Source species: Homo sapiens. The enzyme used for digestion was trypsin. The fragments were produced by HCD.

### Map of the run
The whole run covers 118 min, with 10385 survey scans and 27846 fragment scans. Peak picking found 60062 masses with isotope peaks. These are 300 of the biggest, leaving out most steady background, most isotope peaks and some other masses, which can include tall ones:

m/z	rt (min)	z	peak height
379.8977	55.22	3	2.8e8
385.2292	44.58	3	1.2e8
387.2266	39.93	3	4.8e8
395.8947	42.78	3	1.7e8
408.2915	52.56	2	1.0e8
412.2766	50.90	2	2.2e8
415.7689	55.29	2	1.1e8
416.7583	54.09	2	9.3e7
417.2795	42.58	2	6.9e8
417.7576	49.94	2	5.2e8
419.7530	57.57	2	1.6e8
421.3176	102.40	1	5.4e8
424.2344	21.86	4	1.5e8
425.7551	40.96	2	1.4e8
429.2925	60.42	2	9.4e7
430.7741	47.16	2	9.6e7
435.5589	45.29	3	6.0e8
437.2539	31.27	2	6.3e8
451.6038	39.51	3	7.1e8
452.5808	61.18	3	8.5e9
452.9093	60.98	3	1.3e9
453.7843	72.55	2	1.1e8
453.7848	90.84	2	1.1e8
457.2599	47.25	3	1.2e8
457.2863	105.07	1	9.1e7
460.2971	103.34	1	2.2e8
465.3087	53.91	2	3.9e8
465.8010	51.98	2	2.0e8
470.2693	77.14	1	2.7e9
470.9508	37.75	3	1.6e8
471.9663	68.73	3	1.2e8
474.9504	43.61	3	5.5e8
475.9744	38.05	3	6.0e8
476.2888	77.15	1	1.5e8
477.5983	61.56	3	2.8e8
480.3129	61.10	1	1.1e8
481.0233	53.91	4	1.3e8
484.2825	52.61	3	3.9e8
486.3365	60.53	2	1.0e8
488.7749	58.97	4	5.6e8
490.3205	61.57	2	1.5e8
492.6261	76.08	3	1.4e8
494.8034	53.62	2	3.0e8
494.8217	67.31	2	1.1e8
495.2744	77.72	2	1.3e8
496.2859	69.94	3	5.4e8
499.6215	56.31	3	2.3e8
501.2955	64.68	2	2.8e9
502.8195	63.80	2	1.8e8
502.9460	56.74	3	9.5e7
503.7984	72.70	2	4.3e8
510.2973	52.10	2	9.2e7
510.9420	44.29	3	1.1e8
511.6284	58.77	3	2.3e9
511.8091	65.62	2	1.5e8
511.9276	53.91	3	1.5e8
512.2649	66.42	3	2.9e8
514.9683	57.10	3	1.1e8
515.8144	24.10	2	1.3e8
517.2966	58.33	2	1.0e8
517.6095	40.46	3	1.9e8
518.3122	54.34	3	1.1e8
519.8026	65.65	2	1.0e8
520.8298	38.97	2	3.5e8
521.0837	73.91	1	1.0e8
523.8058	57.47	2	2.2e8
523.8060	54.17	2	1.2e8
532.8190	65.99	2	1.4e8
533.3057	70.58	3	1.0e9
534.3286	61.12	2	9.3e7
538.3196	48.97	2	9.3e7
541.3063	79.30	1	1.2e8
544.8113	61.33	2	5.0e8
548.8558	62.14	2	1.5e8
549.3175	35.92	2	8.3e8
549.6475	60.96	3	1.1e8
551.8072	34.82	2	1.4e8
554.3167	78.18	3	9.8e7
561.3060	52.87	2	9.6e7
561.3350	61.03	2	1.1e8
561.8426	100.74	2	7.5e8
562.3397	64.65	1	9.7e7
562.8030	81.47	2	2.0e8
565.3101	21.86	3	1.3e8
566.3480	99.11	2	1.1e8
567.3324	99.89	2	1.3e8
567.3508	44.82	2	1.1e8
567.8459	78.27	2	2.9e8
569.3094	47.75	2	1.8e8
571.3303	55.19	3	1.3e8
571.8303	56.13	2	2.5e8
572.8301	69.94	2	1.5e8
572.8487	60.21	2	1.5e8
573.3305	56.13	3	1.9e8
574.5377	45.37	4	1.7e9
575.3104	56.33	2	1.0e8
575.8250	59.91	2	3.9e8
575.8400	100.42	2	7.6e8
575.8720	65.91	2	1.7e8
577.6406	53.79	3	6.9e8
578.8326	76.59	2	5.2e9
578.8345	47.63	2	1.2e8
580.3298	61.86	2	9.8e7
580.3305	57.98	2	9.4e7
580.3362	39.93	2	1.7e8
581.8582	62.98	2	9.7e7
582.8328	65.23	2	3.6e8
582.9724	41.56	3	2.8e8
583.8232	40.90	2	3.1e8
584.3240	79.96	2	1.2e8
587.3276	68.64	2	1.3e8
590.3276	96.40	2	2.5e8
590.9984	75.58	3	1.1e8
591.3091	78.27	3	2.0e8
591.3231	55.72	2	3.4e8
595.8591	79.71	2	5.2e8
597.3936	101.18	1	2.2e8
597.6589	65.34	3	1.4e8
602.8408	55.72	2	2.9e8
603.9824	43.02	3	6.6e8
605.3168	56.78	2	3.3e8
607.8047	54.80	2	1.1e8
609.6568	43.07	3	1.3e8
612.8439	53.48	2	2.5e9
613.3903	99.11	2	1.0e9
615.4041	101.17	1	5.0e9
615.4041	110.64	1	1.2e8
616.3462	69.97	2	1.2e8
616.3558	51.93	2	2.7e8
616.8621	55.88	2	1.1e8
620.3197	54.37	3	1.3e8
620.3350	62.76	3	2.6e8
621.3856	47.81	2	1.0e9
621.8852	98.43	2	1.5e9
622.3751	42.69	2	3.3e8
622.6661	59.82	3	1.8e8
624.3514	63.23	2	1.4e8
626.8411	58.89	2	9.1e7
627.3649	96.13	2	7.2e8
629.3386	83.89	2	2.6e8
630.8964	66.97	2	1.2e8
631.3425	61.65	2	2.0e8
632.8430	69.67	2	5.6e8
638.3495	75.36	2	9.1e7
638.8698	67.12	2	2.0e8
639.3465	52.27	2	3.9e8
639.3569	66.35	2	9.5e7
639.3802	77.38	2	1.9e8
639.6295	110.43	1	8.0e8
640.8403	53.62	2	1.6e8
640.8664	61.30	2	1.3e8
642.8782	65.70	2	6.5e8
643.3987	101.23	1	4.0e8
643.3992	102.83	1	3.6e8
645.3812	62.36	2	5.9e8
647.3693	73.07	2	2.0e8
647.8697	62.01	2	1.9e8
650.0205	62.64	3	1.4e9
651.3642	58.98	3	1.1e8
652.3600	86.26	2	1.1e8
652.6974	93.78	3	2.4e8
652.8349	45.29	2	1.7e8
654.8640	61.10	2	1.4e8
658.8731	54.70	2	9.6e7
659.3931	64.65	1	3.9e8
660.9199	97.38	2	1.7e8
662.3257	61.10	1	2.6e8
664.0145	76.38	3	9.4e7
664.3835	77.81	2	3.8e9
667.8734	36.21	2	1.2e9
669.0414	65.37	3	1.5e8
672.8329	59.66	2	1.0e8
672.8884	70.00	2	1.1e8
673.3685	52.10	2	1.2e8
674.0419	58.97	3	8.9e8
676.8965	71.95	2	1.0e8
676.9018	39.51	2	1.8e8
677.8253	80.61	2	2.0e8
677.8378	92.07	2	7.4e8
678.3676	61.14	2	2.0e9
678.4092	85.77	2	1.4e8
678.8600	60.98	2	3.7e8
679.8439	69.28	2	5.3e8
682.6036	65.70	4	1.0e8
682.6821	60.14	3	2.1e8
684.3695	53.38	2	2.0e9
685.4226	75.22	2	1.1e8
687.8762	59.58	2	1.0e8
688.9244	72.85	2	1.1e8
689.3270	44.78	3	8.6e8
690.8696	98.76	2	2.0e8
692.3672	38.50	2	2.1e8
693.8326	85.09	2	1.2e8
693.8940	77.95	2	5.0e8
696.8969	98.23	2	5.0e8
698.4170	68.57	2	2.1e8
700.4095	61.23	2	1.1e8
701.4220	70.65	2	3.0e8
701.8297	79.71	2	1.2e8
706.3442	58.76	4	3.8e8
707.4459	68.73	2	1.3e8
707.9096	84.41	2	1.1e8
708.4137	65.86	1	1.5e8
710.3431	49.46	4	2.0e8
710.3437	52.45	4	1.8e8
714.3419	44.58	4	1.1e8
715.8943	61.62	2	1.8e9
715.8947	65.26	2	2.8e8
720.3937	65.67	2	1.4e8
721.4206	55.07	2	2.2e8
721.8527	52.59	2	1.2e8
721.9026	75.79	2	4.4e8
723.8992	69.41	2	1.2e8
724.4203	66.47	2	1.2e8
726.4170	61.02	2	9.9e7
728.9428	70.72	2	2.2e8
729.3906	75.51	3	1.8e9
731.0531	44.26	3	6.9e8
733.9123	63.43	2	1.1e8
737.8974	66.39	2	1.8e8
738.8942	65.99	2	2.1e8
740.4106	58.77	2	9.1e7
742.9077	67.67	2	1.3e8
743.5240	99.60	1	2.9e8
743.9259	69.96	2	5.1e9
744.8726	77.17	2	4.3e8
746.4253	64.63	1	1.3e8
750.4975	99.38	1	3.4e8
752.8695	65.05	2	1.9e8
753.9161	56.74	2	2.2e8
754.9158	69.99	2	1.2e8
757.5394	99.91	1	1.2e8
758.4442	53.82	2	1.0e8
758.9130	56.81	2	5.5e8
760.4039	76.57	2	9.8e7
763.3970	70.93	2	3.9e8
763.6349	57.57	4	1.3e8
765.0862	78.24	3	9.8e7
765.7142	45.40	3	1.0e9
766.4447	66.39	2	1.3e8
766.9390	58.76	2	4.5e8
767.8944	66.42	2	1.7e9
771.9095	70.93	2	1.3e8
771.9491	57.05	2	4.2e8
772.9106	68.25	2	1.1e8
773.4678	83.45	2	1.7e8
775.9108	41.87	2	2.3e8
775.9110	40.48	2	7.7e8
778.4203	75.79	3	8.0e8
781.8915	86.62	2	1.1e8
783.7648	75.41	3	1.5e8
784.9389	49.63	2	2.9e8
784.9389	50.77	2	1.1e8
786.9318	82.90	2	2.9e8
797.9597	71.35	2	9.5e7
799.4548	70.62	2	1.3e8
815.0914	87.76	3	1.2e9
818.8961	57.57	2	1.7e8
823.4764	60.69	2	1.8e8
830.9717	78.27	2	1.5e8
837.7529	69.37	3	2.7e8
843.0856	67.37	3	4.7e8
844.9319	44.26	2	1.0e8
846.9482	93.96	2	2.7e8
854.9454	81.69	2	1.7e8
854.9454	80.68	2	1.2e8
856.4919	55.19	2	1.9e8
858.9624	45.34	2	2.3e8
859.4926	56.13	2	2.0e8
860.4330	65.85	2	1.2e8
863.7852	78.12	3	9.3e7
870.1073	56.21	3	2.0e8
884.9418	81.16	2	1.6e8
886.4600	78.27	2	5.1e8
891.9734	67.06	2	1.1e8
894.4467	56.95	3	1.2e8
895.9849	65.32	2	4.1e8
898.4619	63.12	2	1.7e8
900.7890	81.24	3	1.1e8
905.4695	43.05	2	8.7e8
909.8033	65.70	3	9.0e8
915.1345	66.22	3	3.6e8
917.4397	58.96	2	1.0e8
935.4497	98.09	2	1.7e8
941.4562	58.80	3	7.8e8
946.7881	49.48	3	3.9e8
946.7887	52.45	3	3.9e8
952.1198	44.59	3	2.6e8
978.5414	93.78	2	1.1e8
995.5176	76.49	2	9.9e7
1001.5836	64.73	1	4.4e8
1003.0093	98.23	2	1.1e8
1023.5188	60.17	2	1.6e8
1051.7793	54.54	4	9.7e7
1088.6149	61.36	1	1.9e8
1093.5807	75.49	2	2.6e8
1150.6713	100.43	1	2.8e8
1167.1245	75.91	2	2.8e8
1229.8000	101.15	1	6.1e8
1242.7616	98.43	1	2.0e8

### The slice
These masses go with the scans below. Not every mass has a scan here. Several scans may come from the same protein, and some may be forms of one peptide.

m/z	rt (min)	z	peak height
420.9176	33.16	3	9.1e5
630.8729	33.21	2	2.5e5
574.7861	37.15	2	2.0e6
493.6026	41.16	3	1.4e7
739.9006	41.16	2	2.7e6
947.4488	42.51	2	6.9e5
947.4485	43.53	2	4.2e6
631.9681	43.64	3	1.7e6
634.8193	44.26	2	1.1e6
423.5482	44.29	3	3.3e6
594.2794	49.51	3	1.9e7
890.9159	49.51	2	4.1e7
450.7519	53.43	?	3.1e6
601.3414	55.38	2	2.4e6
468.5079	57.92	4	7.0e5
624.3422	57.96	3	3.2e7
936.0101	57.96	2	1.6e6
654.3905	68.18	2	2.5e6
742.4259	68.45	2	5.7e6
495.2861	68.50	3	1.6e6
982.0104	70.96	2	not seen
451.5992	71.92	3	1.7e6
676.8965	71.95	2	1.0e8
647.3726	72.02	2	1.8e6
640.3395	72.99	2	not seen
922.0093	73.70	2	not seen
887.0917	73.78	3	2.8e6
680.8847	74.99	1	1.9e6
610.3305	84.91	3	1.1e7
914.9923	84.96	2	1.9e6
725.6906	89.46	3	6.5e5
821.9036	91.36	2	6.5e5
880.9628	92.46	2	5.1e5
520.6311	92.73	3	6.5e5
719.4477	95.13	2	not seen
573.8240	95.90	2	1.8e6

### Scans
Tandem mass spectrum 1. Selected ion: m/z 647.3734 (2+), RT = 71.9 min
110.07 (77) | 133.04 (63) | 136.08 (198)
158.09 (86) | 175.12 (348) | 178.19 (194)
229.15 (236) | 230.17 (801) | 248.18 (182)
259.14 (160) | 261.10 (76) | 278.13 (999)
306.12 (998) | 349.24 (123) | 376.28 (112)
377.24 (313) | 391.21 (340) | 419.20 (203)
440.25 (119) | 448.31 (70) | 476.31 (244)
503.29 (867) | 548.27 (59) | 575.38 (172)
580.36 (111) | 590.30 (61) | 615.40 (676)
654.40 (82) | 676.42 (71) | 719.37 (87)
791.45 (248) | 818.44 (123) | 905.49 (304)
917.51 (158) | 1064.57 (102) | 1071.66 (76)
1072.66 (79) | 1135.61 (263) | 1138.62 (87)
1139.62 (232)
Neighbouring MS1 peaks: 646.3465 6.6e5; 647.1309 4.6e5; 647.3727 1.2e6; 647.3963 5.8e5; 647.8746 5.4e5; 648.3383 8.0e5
Possible identities:
1. (tmt)-FVVTDGGITR - 0.99
Fragment annotation:
158.09  y1-NH3
175.12  y1
230.17  cleaved tag
259.14  y2-NH3
349.24  a1
377.24  b1
448.31  a2
476.31  b2
503.29  y5
575.38  b3
676.42  b4
719.37  y7
791.45  b5
818.44  y8
905.49  b7
917.51  y9

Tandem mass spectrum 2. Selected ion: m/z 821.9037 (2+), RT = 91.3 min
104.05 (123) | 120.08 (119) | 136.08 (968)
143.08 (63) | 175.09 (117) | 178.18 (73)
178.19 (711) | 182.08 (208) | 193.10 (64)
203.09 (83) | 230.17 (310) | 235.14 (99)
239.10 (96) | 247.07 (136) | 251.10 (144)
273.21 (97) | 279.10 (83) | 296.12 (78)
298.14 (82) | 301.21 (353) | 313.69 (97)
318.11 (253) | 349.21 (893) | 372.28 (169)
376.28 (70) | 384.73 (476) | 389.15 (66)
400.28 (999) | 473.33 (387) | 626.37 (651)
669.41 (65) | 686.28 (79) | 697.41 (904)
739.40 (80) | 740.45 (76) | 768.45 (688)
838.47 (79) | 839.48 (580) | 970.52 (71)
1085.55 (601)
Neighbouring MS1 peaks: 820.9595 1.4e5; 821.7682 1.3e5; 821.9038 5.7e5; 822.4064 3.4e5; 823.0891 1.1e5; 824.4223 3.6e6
Possible identities:
1. (tmt)-AVPEAAAMDYVGGY - 0.99
Fragment annotation:
104.05  imm M
136.08  imm Y
143.08  internal-AA
175.09  internal-AM-CO
182.08  y1
203.09  internal-AM
230.17  cleaved tag
239.10  y2
247.07  internal-MD
251.10  internal-DY-CO
273.21  a1
279.10  internal-DY
296.12  y3
298.14  internal-PEA
301.21  b1
318.11  internal-AMD
372.28  a2
389.15  internal-AAMD
400.28  b2
626.37  b4
669.41  a5
697.41  b5
740.45  a6
768.45  b6
839.48  b7
970.52  b8
1085.55  b9

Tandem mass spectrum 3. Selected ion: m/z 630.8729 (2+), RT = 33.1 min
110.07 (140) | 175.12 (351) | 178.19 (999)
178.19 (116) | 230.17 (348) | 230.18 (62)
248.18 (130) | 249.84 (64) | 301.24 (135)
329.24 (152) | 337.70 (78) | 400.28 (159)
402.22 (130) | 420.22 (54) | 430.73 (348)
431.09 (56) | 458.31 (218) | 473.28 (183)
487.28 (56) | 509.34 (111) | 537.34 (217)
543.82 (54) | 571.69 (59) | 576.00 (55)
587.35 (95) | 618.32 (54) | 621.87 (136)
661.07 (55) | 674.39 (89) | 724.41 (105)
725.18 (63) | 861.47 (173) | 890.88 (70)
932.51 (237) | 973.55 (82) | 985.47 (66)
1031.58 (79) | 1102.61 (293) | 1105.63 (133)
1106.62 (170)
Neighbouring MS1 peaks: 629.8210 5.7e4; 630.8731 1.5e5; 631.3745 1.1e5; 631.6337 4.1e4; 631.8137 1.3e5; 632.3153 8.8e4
Possible identities:
1. (tmt)-VAHHEGLIR - 0.99
Fragment annotation:
110.07  imm H
175.12  y1
230.17  cleaved tag
301.24  a1
329.24  b1
337.70  b4²⁺
400.28  b2
402.22  b5²⁺
430.73  b6²⁺
458.31  y4
487.28  b7²⁺
509.34  a3
537.34  b3
543.82  b8²⁺
587.35  y5
621.87  precursor-H2O²⁺
674.39  b4
724.41  y6
861.47  y7
932.51  y8
973.55  b7

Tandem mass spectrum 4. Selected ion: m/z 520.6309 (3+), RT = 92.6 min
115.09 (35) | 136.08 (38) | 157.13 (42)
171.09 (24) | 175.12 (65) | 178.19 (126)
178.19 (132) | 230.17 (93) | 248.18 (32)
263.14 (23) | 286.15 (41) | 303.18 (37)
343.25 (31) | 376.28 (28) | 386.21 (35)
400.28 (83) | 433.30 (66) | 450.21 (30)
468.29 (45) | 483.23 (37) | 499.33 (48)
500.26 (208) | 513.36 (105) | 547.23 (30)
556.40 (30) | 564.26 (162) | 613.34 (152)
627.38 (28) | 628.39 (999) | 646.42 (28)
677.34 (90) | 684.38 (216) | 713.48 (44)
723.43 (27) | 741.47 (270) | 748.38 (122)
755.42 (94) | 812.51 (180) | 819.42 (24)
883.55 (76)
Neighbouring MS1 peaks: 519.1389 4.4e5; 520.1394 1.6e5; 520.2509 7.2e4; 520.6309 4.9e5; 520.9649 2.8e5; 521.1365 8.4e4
Possible identities:
1. (tmt)-IGLDLAALNM(ox)QR - 0.99
Fragment annotation:
175.12  y1
230.17  cleaved tag
286.15  y2-NH3
303.18  y2
343.25  b1
386.21  y3-CH4SO
400.28  b2
450.21  y3
500.26  y4-CH4SO
513.36  b3
547.23  y4-NH3
564.26  y4
613.34  y5-CH4SO
628.39  b4
677.34  y5
684.38  y6-CH4SO
713.48  a5
741.47  b5
748.38  y6
755.42  y7-CH4SO
812.51  b6
819.42  y7
883.55  b7

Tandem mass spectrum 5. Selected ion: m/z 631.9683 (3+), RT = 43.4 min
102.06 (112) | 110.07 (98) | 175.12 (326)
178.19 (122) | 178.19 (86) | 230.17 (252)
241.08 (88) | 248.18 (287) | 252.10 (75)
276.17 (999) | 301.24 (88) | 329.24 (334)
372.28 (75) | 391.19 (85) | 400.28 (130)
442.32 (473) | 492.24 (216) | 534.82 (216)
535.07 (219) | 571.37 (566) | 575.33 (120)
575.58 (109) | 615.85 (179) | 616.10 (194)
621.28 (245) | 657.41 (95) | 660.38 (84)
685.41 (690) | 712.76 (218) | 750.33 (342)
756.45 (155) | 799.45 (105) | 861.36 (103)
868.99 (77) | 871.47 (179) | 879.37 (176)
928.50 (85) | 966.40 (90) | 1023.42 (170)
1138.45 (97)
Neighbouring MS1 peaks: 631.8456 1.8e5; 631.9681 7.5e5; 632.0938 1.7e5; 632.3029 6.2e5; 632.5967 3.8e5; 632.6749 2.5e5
Possible identities:
1. (tmt)-VIENADGSEEETDTR - 0.99
Fragment annotation:
102.06  imm E
175.12  y1
230.17  cleaved tag
276.17  y2
301.24  a1
329.24  b1
391.19  y3
442.32  b2
492.24  y4
571.37  b3
621.28  y5
657.41  a4
685.41  b4
750.33  y6
756.45  b5
861.36  y7-H2O
871.47  b6
879.37  y7
928.50  b7
966.40  y8
1023.42  y9
1138.45  y10

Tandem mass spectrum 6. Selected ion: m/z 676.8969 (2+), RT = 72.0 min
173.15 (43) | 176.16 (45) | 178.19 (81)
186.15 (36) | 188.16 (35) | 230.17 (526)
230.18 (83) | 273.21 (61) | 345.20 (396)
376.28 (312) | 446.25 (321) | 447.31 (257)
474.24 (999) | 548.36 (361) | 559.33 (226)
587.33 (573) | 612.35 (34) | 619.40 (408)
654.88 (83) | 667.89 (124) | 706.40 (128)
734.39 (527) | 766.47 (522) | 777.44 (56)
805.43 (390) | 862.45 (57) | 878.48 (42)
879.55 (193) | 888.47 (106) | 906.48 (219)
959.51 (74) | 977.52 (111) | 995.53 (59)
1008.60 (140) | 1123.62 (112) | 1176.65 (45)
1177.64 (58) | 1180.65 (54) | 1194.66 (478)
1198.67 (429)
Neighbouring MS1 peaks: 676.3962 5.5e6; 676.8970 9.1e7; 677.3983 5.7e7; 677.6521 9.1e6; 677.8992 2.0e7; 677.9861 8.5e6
Possible identities:
1. (tmt)-DEIFATAK(tmt) - 0.99
Fragment annotation:
230.17  cleaved tag
345.20  b1
376.28  y1
446.25  a2
447.31  y2
474.24  b2
548.36  y3
559.33  a3
587.33  b3
619.40  y4
667.89  precursor-H2O²⁺
706.40  a4
734.39  b4
766.47  y5
777.44  a5
805.43  b5
878.48  a6
879.55  y6
888.47  b6-H2O
906.48  b6
959.51  b7-H2O
977.52  b7
1008.60  y7

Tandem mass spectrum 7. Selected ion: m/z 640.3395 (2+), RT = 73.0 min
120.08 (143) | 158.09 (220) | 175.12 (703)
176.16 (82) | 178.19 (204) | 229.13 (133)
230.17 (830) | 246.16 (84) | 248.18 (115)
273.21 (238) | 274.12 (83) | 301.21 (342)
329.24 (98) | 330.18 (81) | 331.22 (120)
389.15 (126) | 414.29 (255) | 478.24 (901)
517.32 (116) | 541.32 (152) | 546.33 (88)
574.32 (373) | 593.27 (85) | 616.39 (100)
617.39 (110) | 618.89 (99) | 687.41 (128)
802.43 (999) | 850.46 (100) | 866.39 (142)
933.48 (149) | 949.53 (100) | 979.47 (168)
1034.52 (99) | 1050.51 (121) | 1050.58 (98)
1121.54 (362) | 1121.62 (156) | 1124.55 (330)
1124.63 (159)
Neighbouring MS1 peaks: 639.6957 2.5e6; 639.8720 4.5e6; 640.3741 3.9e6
Possible identities:
1. (tmt)-ALC(cam)LDMTAR - 0.99
Fragment annotation:
158.09  y1-NH3
175.12  y1
229.13  y2-NH3
230.17  cleaved tag
246.16  y2
273.21  a1
274.12  internal-LC(cam)
301.21  b1
330.18  y3-NH3
389.15  internal-C(cam)LD
414.29  b2
478.24  y4
546.33  a3
574.32  b3
593.27  y5
687.41  b4
802.43  b5
866.39  y7
933.48  b6
979.47  y8
1034.52  b7

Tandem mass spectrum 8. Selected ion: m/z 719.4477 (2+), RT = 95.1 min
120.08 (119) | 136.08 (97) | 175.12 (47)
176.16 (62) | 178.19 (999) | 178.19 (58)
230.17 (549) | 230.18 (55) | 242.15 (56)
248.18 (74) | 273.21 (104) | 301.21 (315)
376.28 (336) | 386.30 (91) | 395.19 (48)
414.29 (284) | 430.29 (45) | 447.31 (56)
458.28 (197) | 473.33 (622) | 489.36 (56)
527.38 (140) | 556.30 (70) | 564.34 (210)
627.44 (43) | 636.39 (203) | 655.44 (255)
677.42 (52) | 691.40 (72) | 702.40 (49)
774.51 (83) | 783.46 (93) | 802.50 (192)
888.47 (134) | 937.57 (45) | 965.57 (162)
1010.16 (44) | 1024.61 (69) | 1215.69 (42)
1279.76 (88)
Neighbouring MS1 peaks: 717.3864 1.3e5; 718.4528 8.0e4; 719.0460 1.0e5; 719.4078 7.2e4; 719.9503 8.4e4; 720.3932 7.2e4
Possible identities:
1. (tmt)-AILQFYPK(tmt) - 0.99
Fragment annotation:
120.08  imm F
136.08  imm Y
230.17  cleaved tag
242.15  internal-LQ
273.21  a1
301.21  b1
376.28  y1
386.30  a2
414.29  b2
473.33  y2
527.38  b3
627.44  a4
636.39  y3
655.44  b4
774.51  a5
783.46  y4
802.50  b5
937.57  a6
965.57  b6
1024.61  y6

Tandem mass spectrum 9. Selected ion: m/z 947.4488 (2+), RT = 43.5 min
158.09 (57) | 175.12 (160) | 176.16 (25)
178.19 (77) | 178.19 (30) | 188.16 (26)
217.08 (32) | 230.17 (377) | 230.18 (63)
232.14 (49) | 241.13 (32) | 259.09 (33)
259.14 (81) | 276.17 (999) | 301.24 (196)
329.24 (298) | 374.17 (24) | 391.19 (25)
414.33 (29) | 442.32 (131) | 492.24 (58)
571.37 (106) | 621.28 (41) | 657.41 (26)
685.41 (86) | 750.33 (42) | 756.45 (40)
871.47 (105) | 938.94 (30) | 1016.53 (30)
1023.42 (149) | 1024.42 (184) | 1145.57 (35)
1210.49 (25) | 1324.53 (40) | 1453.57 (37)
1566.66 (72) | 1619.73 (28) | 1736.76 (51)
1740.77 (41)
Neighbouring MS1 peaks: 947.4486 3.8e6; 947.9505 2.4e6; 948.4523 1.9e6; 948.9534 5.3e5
The same neutral mass as scan 5, at another charge and at about the same time. Recurring here: that scan's b6, y1, y2, y3, y4, y5, y6 and y9.
Possible identities:
1. (tmt)-VIENADGSEEETDTR - 0.99
Fragment annotation:
158.09  y1-NH3
175.12  y1
217.08  internal-SE
230.17  cleaved tag
259.09  internal-EE
259.14  y2-NH3
276.17  y2
301.24  a1
329.24  b1
374.17  y3-NH3
391.19  y3
414.33  a2
442.32  b2
492.24  y4
571.37  b3
621.28  y5
657.41  a4
685.41  b4
750.33  y6
756.45  b5
871.47  b6
1023.42  y9
1024.42  y9 isotope

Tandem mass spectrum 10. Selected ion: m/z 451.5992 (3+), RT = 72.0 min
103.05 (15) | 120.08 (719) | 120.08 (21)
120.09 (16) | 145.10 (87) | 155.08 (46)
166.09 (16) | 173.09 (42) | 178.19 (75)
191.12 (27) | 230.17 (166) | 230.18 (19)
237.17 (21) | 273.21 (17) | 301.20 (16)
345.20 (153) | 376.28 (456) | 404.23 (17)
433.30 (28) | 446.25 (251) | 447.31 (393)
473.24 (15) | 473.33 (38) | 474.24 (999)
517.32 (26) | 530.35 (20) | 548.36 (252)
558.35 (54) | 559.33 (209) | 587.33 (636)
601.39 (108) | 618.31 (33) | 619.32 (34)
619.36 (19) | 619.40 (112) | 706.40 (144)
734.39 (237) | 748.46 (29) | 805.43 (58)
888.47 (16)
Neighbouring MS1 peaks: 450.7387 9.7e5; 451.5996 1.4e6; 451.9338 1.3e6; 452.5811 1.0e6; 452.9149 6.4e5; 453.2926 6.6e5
The same neutral mass as scan 6, at another charge and at about the same time. The peaks in common include that scan's b2, b3, b4, b5, y1, y2, y3 and y4.
Possible identities:
1. (tmt)-DEIFATAK(tmt) - 0.99
Fragment annotation:
120.08  imm F
145.10  internal-AT-CO
155.08  internal-AT-H2O
173.09  internal-AT
230.17  cleaved tag
301.20  y4-H2O²⁺
345.20  b1
376.28  y1
446.25  a2
447.31  y2
474.24  b2
530.35  y3-H2O
548.36  y3
559.33  a3
587.33  b3
601.39  y4-H2O
619.40  y4
706.40  a4
734.39  b4
748.46  y5-H2O
805.43  b5
888.47  b6-H2O

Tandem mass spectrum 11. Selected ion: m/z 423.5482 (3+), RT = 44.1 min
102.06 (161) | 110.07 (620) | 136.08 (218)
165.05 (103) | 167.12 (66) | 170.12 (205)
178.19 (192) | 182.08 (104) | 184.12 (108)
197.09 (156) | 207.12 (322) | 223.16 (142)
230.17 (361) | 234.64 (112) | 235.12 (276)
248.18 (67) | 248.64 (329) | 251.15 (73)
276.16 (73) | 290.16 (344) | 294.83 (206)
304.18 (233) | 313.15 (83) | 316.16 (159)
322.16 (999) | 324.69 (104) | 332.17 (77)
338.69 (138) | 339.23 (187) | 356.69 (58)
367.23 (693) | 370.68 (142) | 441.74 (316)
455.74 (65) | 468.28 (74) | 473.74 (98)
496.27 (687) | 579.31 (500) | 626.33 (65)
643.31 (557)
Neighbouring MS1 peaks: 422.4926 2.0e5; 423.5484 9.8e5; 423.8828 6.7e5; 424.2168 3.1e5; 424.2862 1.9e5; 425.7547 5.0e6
Possible identities:
1. (tmt)-HEM(ox)PPHIY - 0.95
Fragment annotation:
102.06  imm E
110.07  imm H
136.08  imm Y
182.08  y1
184.12  b1²⁺
207.12  internal-PH-CO
223.16  internal-HI-CO
230.17  cleaved tag
235.12  internal-PH
248.64  b2²⁺
251.15  internal-HI
313.15  b3-H2O²⁺
322.16  b3²⁺
332.17  internal-PPH
339.23  a1
367.23  b1
370.68  b4²⁺
468.28  a2
496.27  b2
579.31  b3-CH4SO
626.33  y5
643.31  b3

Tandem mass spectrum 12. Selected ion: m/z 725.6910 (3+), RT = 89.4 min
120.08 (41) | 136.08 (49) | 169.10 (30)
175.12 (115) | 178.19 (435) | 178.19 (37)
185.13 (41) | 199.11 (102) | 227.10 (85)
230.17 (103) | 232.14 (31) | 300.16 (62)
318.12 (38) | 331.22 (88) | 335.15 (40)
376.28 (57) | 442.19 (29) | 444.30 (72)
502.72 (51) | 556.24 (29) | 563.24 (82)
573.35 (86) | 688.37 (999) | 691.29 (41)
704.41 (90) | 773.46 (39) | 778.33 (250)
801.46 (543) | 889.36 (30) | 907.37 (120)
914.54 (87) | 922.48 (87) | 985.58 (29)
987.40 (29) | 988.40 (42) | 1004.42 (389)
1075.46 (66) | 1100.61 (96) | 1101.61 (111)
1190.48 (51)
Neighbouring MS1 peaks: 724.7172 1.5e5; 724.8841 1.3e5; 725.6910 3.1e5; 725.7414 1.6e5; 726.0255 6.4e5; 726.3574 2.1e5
Possible identities:
1. (tmt)-TLEDILADAPESQNNC(cam)R - 0.99
Fragment annotation:
169.10  internal-AP
175.12  y1
185.13  internal-LA
199.11  internal-PE-CO
227.10  internal-PE
230.17  cleaved tag
300.16  internal-LAD
318.12  y2-NH3
331.22  b1
335.15  y2
442.19  internal-PESQ
444.30  b2
502.72  y8²⁺
556.24  internal-PESQN
563.24  y4
573.35  b3
688.37  b4
691.29  y5
773.46  a5
778.33  y6
801.46  b5
889.36  y7-H2O
907.37  y7
914.54  b6
985.58  b7
987.40  y8-NH3
1004.42  y8
1075.46  y9
1100.61  b8
1101.61  b8 isotope
1190.48  y10

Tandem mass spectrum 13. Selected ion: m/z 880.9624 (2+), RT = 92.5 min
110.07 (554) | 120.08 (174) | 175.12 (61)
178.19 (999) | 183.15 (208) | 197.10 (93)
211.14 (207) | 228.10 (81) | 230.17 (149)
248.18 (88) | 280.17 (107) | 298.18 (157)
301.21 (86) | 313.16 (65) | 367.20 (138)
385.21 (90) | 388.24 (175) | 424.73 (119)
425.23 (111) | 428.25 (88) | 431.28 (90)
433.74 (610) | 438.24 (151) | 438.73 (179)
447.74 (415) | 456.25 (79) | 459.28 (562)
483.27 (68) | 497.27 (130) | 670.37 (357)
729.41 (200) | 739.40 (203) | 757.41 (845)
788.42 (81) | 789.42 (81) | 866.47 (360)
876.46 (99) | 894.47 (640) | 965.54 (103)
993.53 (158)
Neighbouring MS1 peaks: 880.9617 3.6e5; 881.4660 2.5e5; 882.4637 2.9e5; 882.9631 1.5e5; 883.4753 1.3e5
Possible identities:
1. (tmt)-ASAPNSHVPLSSAFF - 0.99
Fragment annotation:
110.07  imm H
120.08  imm F
183.15  internal-PL-CO
211.14  internal-PL
230.17  cleaved tag
280.17  internal-PLS-H2O
298.18  internal-PLS
301.21  b1
313.16  y2
385.21  internal-PLSS
388.24  b2
431.28  a3
438.73  b7-H2O²⁺
447.74  b7²⁺
456.25  internal-PLSSA
459.28  b3
497.27  b8²⁺
670.37  b5
729.41  a6
739.40  b6-H2O
757.41  b6
789.42  b14-H2O²⁺
866.47  a7
876.46  b7-H2O
894.47  b7
965.54  a8
993.53  b8

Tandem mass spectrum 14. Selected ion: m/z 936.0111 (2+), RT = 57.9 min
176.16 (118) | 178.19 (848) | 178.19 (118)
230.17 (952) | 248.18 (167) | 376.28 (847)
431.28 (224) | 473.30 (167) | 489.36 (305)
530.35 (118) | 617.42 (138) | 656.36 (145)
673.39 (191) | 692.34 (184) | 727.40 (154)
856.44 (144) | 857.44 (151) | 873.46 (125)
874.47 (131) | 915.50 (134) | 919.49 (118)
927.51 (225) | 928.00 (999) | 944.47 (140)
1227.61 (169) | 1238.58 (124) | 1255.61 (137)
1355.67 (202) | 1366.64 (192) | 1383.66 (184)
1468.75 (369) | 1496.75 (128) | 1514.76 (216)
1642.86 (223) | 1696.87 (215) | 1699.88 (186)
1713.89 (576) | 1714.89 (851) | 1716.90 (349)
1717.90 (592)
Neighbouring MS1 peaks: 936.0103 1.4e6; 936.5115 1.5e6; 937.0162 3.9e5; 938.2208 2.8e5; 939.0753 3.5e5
Possible identities:
1. (tmt)-SRAEAESMYQIK(tmt) - 0.99
Fragment annotation:
230.17  cleaved tag
376.28  y1
473.30  b2
489.36  y2
617.42  y3
656.36  b4-NH3
673.39  b4
727.40  b5-NH3
856.44  b6-NH3
857.44  b6-NH3 isotope
873.46  b6
874.47  b6 isotope

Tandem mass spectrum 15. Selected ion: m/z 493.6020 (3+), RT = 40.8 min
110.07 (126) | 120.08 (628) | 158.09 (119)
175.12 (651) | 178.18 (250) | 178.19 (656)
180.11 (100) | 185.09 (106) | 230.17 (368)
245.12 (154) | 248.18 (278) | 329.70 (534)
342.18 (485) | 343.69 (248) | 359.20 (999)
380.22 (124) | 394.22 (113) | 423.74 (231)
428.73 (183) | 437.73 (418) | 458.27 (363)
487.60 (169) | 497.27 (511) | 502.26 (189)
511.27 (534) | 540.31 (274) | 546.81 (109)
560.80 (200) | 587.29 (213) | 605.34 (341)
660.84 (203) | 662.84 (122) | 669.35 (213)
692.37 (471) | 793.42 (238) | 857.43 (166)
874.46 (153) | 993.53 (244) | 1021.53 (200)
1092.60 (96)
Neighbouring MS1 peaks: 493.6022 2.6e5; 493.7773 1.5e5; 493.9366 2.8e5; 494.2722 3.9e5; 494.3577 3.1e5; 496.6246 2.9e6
Possible identities:
1. (tmt)-RGNETSFVPSR - 0.99
Fragment annotation:
120.08  imm F
158.09  y1-NH3
175.12  y1
180.11  y3²⁺
185.09  internal-PS
230.17  cleaved tag
245.12  y2-NH3
342.18  y3-NH3
343.69  b4²⁺
359.20  y3
394.22  b5²⁺
428.73  b6-H2O²⁺
437.73  b6²⁺
458.27  y4
487.60  precursor-H2O³⁺
502.26  b7-H2O²⁺
511.27  b7²⁺
540.31  b3-NH3
560.80  b8²⁺
605.34  y5
669.35  b4-NH3
692.37  y6
793.42  y7
857.43  b6-NH3
874.46  b6
993.53  a7
1021.53  b7

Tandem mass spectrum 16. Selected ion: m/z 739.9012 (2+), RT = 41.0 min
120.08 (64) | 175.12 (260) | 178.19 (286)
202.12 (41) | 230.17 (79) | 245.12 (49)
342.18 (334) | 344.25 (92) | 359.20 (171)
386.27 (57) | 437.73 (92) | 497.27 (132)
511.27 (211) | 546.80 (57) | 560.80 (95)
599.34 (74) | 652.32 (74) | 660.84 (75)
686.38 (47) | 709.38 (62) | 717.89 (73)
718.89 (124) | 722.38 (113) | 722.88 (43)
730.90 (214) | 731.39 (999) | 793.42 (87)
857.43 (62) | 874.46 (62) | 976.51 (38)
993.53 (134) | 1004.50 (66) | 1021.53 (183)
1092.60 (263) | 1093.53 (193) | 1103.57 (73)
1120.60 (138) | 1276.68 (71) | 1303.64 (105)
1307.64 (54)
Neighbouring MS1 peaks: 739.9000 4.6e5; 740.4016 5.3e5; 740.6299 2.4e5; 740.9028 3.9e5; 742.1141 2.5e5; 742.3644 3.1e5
The same neutral mass as scan 15, in a different charge state and at about the same time. Shared peaks include that scan's b6, b6²⁺, b7, b7²⁺, b8²⁺, y1, y3 and y7.
Possible identities:
1. (tmt)-RGNETSFVPSR - 0.99
Fragment annotation:
120.08  imm F
175.12  y1
230.17  cleaved tag
245.12  y2-NH3
342.18  y3-NH3
359.20  y3
386.27  b1
437.73  b6²⁺
511.27  b7²⁺
560.80  b8²⁺
686.38  b4
730.90  precursor-H2O²⁺
731.39  precursor-NH3²⁺
793.42  y7
857.43  b6-NH3
874.46  b6
993.53  a7
1004.50  b7-NH3
1021.53  b7
1092.60  a8
1093.53  y10
1103.57  b8-NH3
1120.60  b8

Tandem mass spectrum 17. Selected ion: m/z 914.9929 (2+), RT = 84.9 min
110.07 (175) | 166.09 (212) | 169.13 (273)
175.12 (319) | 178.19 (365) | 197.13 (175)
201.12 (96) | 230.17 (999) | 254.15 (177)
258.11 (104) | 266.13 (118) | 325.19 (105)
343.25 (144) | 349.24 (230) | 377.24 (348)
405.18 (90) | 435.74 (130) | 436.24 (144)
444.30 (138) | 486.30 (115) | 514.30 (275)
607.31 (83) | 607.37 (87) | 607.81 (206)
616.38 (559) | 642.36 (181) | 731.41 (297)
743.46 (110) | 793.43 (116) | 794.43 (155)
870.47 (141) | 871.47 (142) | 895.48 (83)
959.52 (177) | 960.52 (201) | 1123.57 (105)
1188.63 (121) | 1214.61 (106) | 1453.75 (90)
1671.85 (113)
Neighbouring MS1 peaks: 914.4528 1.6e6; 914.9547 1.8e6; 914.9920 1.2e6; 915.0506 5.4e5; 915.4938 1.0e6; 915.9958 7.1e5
Possible identities:
1. (tmt)-FHQLDIDDLQSIR - 0.99
Fragment annotation:
110.07  imm H
175.12  y1
230.17  cleaved tag
349.24  a1
377.24  b1
486.30  a2
514.30  b2
607.31  b8²⁺
616.38  y5
642.36  b3
731.41  y6
870.47  b5
871.47  b5 isotope
959.52  y8
960.52  y8 isotope

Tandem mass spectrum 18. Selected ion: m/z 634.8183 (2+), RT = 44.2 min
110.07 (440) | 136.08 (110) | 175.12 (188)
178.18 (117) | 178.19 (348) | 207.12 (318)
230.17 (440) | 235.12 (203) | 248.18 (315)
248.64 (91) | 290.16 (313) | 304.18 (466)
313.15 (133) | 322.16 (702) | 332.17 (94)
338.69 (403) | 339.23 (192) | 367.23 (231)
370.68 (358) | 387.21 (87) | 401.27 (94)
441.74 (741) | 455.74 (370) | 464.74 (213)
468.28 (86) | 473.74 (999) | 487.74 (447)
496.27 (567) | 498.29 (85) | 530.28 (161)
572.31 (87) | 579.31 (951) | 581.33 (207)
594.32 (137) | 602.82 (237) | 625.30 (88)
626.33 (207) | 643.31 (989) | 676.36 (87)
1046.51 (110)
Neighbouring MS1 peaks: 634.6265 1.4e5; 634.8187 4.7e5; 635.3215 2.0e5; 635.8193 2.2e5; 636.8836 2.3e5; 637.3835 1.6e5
The same neutral mass as scan 11, at another charge and at about the same time. Recurring here: that scan's b1, b2, b3, b4²⁺ and y5.
Possible identities:
1. (tmt)-HEM(ox)PPHIY - 0.99
Fragment annotation:
110.07  imm H
136.08  imm Y
230.17  cleaved tag
332.17  internal-PPH
339.23  a1
367.23  b1
370.68  b4²⁺
468.28  a2
487.74  b6²⁺
496.27  b2
579.31  b3-CH4SO
602.82  precursor-CH4SO²⁺
625.30  b3-H2O
626.33  y5
643.31  b3
676.36  b4-CH4SO

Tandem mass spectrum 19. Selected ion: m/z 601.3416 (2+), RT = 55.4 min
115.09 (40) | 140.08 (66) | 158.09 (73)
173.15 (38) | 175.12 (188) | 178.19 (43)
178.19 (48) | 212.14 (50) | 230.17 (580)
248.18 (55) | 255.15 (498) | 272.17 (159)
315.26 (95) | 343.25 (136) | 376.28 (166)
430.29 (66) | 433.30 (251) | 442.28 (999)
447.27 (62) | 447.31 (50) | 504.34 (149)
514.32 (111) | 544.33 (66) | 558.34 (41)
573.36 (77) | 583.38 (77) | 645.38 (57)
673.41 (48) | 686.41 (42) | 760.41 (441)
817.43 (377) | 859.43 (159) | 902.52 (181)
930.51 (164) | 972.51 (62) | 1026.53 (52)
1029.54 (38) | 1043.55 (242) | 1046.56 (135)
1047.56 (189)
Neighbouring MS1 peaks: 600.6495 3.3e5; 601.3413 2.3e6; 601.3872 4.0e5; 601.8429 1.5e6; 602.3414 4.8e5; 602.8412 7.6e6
Possible identities:
1. (tmt)-LSNTDGLPR - 0.99
Fragment annotation:
158.09  y1-NH3
175.12  y1
230.17  cleaved tag
255.15  y2-NH3
272.17  y2
315.26  a1
343.25  b1
430.29  b2
442.28  y4
544.33  b3
645.38  b4
760.41  b5
817.43  b6
859.43  y8
902.52  a7
930.51  b7

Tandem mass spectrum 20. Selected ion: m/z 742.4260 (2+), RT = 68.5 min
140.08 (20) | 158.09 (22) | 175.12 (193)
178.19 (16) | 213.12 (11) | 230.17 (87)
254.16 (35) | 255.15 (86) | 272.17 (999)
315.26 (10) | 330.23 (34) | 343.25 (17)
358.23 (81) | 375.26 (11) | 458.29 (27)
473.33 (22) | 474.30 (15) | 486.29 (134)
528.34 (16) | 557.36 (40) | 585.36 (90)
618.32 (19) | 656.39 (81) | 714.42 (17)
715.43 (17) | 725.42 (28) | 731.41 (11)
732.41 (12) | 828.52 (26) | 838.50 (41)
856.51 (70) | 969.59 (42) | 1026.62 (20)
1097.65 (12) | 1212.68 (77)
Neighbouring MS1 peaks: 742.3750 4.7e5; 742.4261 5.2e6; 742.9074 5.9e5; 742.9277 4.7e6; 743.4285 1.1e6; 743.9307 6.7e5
Possible identities:
1. (tmt)-QQVASLIGADPR - 0.99
Fragment annotation:
158.09  y1-NH3
175.12  y1
230.17  cleaved tag
254.16  y2-H2O
255.15  y2-NH3
272.17  y2
330.23  a1
358.23  b1
458.29  a2
486.29  b2
557.36  a3
585.36  b3
656.39  b4
725.42  b5-H2O
828.52  a6
838.50  b6-H2O
856.51  b6
969.59  b7
1026.62  b8
1097.65  b9
1212.68  b10

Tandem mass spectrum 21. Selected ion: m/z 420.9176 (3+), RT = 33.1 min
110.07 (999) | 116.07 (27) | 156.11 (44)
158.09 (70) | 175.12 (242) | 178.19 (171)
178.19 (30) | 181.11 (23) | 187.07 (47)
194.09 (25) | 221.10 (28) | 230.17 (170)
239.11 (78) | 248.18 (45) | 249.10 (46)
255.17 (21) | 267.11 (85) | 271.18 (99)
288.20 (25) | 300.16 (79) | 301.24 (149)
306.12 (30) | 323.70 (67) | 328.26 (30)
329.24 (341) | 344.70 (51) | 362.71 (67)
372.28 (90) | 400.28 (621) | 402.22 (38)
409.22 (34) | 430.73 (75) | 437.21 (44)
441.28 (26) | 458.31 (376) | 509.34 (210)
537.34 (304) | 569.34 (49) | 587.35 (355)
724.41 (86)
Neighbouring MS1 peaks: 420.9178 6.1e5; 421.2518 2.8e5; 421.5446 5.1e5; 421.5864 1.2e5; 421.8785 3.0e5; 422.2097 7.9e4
The same neutral mass as scan 3, in a different charge state and at about the same time. The peaks in common include scan 3's b2, b3, b5²⁺, b6²⁺, y1, y4, y5 and y6.
Possible identities:
1. (tmt)-VAHHEGLIR - 0.99
Fragment annotation:
110.07  imm H
158.09  y1-NH3
175.12  y1
187.07  internal-EG
230.17  cleaved tag
239.11  internal-HE-CO
249.10  internal-HE-H2O
267.11  internal-HE
271.18  y2-NH3
288.20  y2
300.16  internal-EGL
301.24  a1
329.24  b1
362.71  y6²⁺
372.28  a2
400.28  b2
402.22  b5²⁺
430.73  b6²⁺
437.21  internal-HEGL
441.28  y4-NH3
458.31  y4
509.34  a3
537.34  b3
569.34  y5-H2O
587.35  y5
724.41  y6

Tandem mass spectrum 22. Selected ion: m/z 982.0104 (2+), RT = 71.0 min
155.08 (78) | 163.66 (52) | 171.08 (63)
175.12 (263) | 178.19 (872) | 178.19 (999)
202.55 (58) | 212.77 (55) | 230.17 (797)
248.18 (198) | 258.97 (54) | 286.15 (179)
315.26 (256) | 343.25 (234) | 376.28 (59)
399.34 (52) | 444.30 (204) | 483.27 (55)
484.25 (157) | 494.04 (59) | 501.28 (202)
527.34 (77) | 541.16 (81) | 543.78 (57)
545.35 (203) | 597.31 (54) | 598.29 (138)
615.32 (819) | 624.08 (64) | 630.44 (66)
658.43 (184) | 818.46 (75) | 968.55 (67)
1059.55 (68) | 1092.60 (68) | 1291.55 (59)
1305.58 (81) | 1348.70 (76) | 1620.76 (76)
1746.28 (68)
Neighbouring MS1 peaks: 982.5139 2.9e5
Possible identities:
1. (tmt)-LTTLC(cam)NTSLDNPTQR - 0.99
Fragment annotation:
175.12  y1
230.17  cleaved tag
286.15  y2-NH3
315.26  a1
343.25  b1
444.30  b2
483.27  y4-H2O
484.25  y4-NH3
501.28  y4
527.34  b3-H2O
545.35  b3
597.31  y5-H2O
598.29  y5-NH3
615.32  y5
630.44  a4
658.43  b4
818.46  b5
1305.58  y11
1348.70  b10
1620.76  y14

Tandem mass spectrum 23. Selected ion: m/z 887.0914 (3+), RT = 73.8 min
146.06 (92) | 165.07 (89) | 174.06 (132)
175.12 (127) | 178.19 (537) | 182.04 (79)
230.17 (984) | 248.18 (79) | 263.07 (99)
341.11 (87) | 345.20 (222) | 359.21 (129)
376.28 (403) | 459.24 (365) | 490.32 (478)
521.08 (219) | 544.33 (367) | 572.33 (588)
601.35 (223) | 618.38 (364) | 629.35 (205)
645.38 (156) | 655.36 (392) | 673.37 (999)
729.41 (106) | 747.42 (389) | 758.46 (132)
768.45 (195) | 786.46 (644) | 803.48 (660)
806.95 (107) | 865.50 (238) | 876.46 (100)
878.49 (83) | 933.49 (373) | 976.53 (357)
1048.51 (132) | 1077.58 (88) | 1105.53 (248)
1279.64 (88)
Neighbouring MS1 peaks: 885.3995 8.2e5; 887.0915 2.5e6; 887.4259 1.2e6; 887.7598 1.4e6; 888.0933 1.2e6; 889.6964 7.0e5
Possible identities:
1. (tmt)-DNLTLW(kyn)TSDM(ox)QGDGEEQNK(tmt) - 0.90
Fragment annotation:
230.17  cleaved tag
263.07  internal-DM(ox)
345.20  b1
376.28  y1
459.24  b2
490.32  y2
544.33  a3
572.33  b3
601.35  y3-NH3
618.38  y3
645.38  a4
655.36  b4-H2O
673.37  b4
729.41  y4-H2O
747.42  y4
758.46  a5
768.45  b5-H2O
786.46  b5
876.46  y5
933.49  y6
976.53  b6
1048.51  y7
1077.58  b7
1105.53  y8
1279.64  b9

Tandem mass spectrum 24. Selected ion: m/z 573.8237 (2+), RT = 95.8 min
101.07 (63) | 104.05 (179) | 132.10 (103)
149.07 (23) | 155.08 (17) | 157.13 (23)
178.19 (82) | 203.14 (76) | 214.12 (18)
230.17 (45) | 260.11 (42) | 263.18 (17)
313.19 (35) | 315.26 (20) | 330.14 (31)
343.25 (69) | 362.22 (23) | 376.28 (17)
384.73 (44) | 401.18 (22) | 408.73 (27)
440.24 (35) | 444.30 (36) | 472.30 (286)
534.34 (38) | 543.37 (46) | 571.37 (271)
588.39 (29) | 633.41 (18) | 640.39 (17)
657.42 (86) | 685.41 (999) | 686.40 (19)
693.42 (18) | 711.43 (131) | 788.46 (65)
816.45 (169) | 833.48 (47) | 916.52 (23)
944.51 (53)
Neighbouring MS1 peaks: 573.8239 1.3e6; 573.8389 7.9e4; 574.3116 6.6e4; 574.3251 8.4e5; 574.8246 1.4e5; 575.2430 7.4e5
Possible identities:
1. (tmt)-LEVNMQAL - 0.99
Fragment annotation:
101.07  imm Q
104.05  imm M
132.10  y1
203.14  y2
214.12  internal-VN
230.17  cleaved tag
260.11  internal-MQ
313.19  y3-H2O
315.26  a1
343.25  b1
444.30  a2
472.30  b2
543.37  a3
571.37  b3
657.42  a4
685.41  b4
788.46  a5
816.45  b5
916.52  a6
944.51  b6

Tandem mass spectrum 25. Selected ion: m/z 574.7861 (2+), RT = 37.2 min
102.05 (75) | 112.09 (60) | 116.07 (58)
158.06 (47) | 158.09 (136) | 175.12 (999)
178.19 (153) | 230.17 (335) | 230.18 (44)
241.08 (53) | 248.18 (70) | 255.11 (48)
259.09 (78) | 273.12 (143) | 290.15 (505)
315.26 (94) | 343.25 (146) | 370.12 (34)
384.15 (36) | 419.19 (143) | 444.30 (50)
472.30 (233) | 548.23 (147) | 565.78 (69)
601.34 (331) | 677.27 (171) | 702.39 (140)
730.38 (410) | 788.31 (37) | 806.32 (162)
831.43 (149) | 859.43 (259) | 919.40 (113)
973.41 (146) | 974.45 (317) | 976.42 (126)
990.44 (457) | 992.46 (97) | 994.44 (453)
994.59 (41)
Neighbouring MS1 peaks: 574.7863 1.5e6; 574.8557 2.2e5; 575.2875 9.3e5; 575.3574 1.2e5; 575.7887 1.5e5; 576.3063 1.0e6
Possible identities:
1. (tmt)-LEEEEDR - 0.99
Fragment annotation:
102.05  imm E
112.09  imm R-NH3
158.09  y1-NH3
175.12  y1
230.17  cleaved tag
241.08  internal-EE-H2O
259.09  internal-EE
273.12  y2-NH3
290.15  y2
315.26  a1
343.25  b1
419.19  y3
444.30  a2
472.30  b2
548.23  y4
565.78  precursor-H2O²⁺
601.34  b3
677.27  y5
702.39  a4
730.38  b4
788.31  y6-H2O
806.32  y6
831.43  a5
859.43  b5
974.45  b6

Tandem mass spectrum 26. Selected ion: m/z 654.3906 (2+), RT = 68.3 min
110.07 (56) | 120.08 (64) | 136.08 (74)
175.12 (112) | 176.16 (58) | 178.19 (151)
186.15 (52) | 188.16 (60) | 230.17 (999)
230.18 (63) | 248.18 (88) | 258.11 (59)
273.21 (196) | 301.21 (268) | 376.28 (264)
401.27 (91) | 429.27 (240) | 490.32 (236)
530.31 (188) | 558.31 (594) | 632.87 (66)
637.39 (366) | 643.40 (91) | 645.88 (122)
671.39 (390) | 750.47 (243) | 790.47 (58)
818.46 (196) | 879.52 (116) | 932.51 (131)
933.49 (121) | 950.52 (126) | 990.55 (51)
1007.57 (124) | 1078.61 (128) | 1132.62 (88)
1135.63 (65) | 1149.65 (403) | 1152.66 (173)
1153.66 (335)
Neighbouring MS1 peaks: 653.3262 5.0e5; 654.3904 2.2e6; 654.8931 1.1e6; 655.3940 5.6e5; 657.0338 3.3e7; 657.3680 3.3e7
Possible identities:
1. (tmt)-AQEIFNK(tmt) - 0.99
Fragment annotation:
120.08  imm F
230.17  cleaved tag
258.11  internal-QE
273.21  a1
301.21  b1
376.28  y1
401.27  a2
429.27  b2
490.32  y2
530.31  a3
558.31  b3
637.39  y3
643.40  a4
645.88  precursor-NH3²⁺
671.39  b4
750.47  y4
790.47  a5
818.46  b5
879.52  y5
932.51  b6
990.55  y6-NH3
1007.57  y6

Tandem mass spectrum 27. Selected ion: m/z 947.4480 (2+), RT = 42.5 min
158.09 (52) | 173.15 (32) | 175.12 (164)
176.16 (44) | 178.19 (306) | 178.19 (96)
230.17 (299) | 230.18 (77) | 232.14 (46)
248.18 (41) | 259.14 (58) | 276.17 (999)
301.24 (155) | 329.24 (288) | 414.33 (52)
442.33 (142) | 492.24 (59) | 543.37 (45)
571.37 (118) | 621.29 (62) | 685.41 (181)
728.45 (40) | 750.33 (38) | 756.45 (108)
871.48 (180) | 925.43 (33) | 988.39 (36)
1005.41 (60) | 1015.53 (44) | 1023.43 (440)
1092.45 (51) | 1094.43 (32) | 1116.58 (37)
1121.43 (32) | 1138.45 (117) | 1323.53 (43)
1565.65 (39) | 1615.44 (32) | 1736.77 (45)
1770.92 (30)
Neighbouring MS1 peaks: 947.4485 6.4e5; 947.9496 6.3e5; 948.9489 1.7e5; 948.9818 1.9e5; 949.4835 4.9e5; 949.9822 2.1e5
The same precursor as scan 9. Recurring here: scan 9's b5, b6, y1, y2, y4, y5, y6 and y9.
Possible identities:
1. (tmt)-VIENADGSEEETDTR - 0.99
Fragment annotation:
158.09  y1-NH3
175.12  y1
230.17  cleaved tag
259.14  y2-NH3
276.17  y2
301.24  a1
329.24  b1
414.33  a2
442.33  b2
492.24  y4
543.37  a3
571.37  b3
621.29  y5
685.41  b4
728.45  a5
750.33  y6
756.45  b5
871.48  b6
1005.41  y9-H2O
1015.53  b8
1023.43  y9
1121.43  y10-NH3
1138.45  y10
1323.53  y12
1565.65  y14

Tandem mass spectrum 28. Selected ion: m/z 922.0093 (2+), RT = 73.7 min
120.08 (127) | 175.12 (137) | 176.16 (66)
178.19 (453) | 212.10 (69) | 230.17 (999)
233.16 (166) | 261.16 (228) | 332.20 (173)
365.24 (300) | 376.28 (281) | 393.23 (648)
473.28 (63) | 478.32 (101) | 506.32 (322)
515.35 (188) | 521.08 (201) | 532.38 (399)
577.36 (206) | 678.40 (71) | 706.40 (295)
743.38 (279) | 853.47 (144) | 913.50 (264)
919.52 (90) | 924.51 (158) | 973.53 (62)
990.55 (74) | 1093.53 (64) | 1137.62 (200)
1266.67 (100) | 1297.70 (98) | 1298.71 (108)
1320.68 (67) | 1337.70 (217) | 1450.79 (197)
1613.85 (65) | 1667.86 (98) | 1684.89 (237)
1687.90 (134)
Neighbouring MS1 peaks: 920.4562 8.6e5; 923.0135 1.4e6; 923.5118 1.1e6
Possible identities:
1. (tmt)-YLAEFATGNDRK(tmt) - 0.99
Fragment annotation:
120.08  imm F
230.17  cleaved tag
365.24  a1
376.28  y1
393.23  b1
478.32  a2
506.32  b2
515.35  y2-NH3
532.38  y2
577.36  b3
678.40  a4
706.40  b4
853.47  b5
913.50  precursor-NH3²⁺
919.52  y6
924.51  b6
973.53  y7-NH3
990.55  y7
1137.62  y8
1266.67  y9
1320.68  y10-NH3
1337.70  y10
1450.79  y11

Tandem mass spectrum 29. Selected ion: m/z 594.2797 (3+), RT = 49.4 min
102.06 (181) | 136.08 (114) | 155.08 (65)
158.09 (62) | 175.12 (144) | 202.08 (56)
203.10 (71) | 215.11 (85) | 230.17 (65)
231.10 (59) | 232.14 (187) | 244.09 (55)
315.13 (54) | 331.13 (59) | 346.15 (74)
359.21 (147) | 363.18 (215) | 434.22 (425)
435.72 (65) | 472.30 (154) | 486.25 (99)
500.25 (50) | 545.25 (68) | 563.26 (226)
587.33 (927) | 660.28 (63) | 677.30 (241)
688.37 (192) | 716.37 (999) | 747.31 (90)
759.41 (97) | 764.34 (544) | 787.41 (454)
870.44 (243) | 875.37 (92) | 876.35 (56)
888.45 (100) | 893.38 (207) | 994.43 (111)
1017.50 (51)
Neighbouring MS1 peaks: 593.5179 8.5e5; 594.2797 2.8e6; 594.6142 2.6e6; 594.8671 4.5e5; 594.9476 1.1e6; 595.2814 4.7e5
Possible identities:
1. (tmt)-ELDEATESNEAMGR - 0.99
Fragment annotation:
102.06  imm E
158.09  y1-NH3
175.12  y1
202.08  internal-SN
203.10  internal-TE-CO
215.11  y2-NH3
230.17  cleaved tag
231.10  internal-TE
232.14  y2
244.09  internal-NE
315.13  internal-NEA
331.13  internal-ESN
346.15  y3-NH3
359.21  b1
363.18  y3
434.22  y4
472.30  b2
545.25  y5-H2O
563.26  y5
587.33  b3
660.28  y6-NH3
677.30  y6
688.37  a4
716.37  b4
747.31  y7-NH3
759.41  a5
764.34  y7
787.41  b5
870.44  b6-H2O
875.37  y8-H2O
876.35  y8-NH3
888.45  b6
893.38  y8
994.43  y9
1017.50  b7

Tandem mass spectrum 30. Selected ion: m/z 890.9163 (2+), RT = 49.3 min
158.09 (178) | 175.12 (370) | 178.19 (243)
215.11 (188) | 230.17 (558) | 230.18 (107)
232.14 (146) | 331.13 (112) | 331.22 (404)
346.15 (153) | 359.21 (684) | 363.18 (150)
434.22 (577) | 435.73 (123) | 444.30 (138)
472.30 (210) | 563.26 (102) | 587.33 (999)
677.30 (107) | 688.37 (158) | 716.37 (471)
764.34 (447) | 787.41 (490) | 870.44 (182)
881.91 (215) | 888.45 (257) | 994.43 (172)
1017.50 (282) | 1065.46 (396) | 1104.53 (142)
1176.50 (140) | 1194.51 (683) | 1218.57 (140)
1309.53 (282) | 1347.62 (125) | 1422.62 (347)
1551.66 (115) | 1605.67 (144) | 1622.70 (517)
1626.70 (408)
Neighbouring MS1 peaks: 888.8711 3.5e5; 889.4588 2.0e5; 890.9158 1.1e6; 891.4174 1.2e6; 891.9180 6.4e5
Same neutral mass as scan 29, in a different charge state and at about the same time. The peaks in common include that scan's y1, y2, y3, y4, y5, y6, y7 and y9.
Possible identities:
1. (tmt)-ELDEATESNEAMGR - 0.99
Fragment annotation:
158.09  y1-NH3
175.12  y1
215.11  y2-NH3
230.17  cleaved tag
232.14  y2
331.13  internal-ESN
331.22  a1
346.15  y3-NH3
359.21  b1
363.18  y3
434.22  y4
444.30  a2
472.30  b2
563.26  y5
587.33  b3
677.30  y6
688.37  a4
716.37  b4
764.34  y7
787.41  b5
870.44  b6-H2O
881.91  precursor-H2O²⁺
888.45  b6
994.43  y9
1017.50  b7
1065.46  y10
1104.53  b8
1176.50  y11-H2O
1194.51  y11
1218.57  b9
1309.53  y12
1347.62  b10
1422.62  y13

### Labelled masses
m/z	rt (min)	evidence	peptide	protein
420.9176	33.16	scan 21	(tmt)-VAHHEGLIR	SWAP70
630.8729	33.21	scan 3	(tmt)-VAHHEGLIR	SWAP70
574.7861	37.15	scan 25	(tmt)-LEEEEDR	MYH11
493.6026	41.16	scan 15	(tmt)-RGNETSFVPSR	MYH11
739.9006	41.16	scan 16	(tmt)-RGNETSFVPSR	MYH11
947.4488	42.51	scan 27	(tmt)-VIENADGSEEETDTR	MYH11
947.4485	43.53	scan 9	(tmt)-VIENADGSEEETDTR	MYH11
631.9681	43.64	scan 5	(tmt)-VIENADGSEEETDTR	MYH11
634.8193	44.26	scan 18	(tmt)-HEM(ox)PPHIY	MYH11 (or a close relative)
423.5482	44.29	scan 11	(tmt)-HEM(ox)PPHIY	MYH11 (or a close relative)
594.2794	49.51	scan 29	(tmt)-ELDEATESNEAMGR	MYH11
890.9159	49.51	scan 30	(tmt)-ELDEATESNEAMGR	MYH11
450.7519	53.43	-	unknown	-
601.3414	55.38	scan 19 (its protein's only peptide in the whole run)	(tmt)-LSNTDGLPR	MAN2C1 (rests on one peptide)
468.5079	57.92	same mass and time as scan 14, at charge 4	(tmt)-SRAEAESMYQIK(tmt)	KRT8 (or a close relative)
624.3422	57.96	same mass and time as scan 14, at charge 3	(tmt)-SRAEAESMYQIK(tmt)	KRT8 (or a close relative)
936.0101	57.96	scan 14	(tmt)-SRAEAESMYQIK(tmt)	KRT8 (or a close relative)
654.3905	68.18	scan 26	(tmt)-AQEIFNK(tmt)	CACNA2D1
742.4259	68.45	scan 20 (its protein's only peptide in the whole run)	(tmt)-QQVASLIGADPR	NFS1 (rests on one peptide)
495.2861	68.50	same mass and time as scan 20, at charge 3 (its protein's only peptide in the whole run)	(tmt)-QQVASLIGADPR	NFS1 (rests on one peptide)
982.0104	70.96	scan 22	(tmt)-LTTLC(cam)NTSLDNPTQR	ATPAF2
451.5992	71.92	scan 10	(tmt)-DEIFATAK(tmt)	MYH11
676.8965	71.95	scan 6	(tmt)-DEIFATAK(tmt)	MYH11
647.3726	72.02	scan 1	(tmt)-FVVTDGGITR	CACNA2D1
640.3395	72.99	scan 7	(tmt)-ALC(cam)LDMTAR	FAHD1
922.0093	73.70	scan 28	(tmt)-YLAEFATGNDRK(tmt)	YWHAE
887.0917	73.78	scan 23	(tmt)-DNLTLW(kyn)TSDM(ox)QGDGEEQNK(tmt)	YWHAE
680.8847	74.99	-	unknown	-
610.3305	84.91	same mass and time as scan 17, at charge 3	(tmt)-FHQLDIDDLQSIR	CBR1 (or a close relative)
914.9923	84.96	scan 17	(tmt)-FHQLDIDDLQSIR	CBR1 (or a close relative)
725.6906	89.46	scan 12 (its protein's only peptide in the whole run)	(tmt)-TLEDILADAPESQNNC(cam)R	STING1 (rests on one peptide)
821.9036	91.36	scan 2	(tmt)-AVPEAAAMDYVGGY	FAHD1
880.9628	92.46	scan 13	(tmt)-ASAPNSHVPLSSAFF	EPX
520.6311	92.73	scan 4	(tmt)-IGLDLAALNM(ox)QR	EPX
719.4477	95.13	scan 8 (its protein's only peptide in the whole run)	(tmt)-AILQFYPK(tmt)	ACE (rests on one peptide)
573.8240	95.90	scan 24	(tmt)-LEVNMQAL	MYH11

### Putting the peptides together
- Scans 1 and 26: 2 peptides of Voltage-dependent calcium channel subunit alpha-2/delta-1 (CACNA2D1, P54289). These scans cover residues 369-375 and 733-742 of its 1103 residues.
- Scans 2 and 7: 2 peptides of Oxaloacetate tautomerase FAHD1, mitochondrial (FAHD1, Q6P587). These scans cover residues 81-103 of its 221 residues.
- Scans 4 and 13: 2 peptides of Eosinophil peroxidase (EPX, P11678). These scans cover residues 490-504 and 551-562 of its 715 residues.
- Scans 5, 6, 9, 10, 11, 15, 16, 18, 24, 25, 27, 29 and 30: 7 peptides of Myosin-11 (MYH11, P35749). These scans cover residues 148-155, 931-937, 1565-1572, 1669-1676, 1906-1919, 1930-1940 and 1947-1961 of its 1972 residues. 1 of the peptides could also come from a close relative.
- Scans 23 and 28: 2 peptides of 14-3-3 protein epsilon (YWHAE, P62258). These scans cover residues 131-142 and 226-244 of its 255 residues.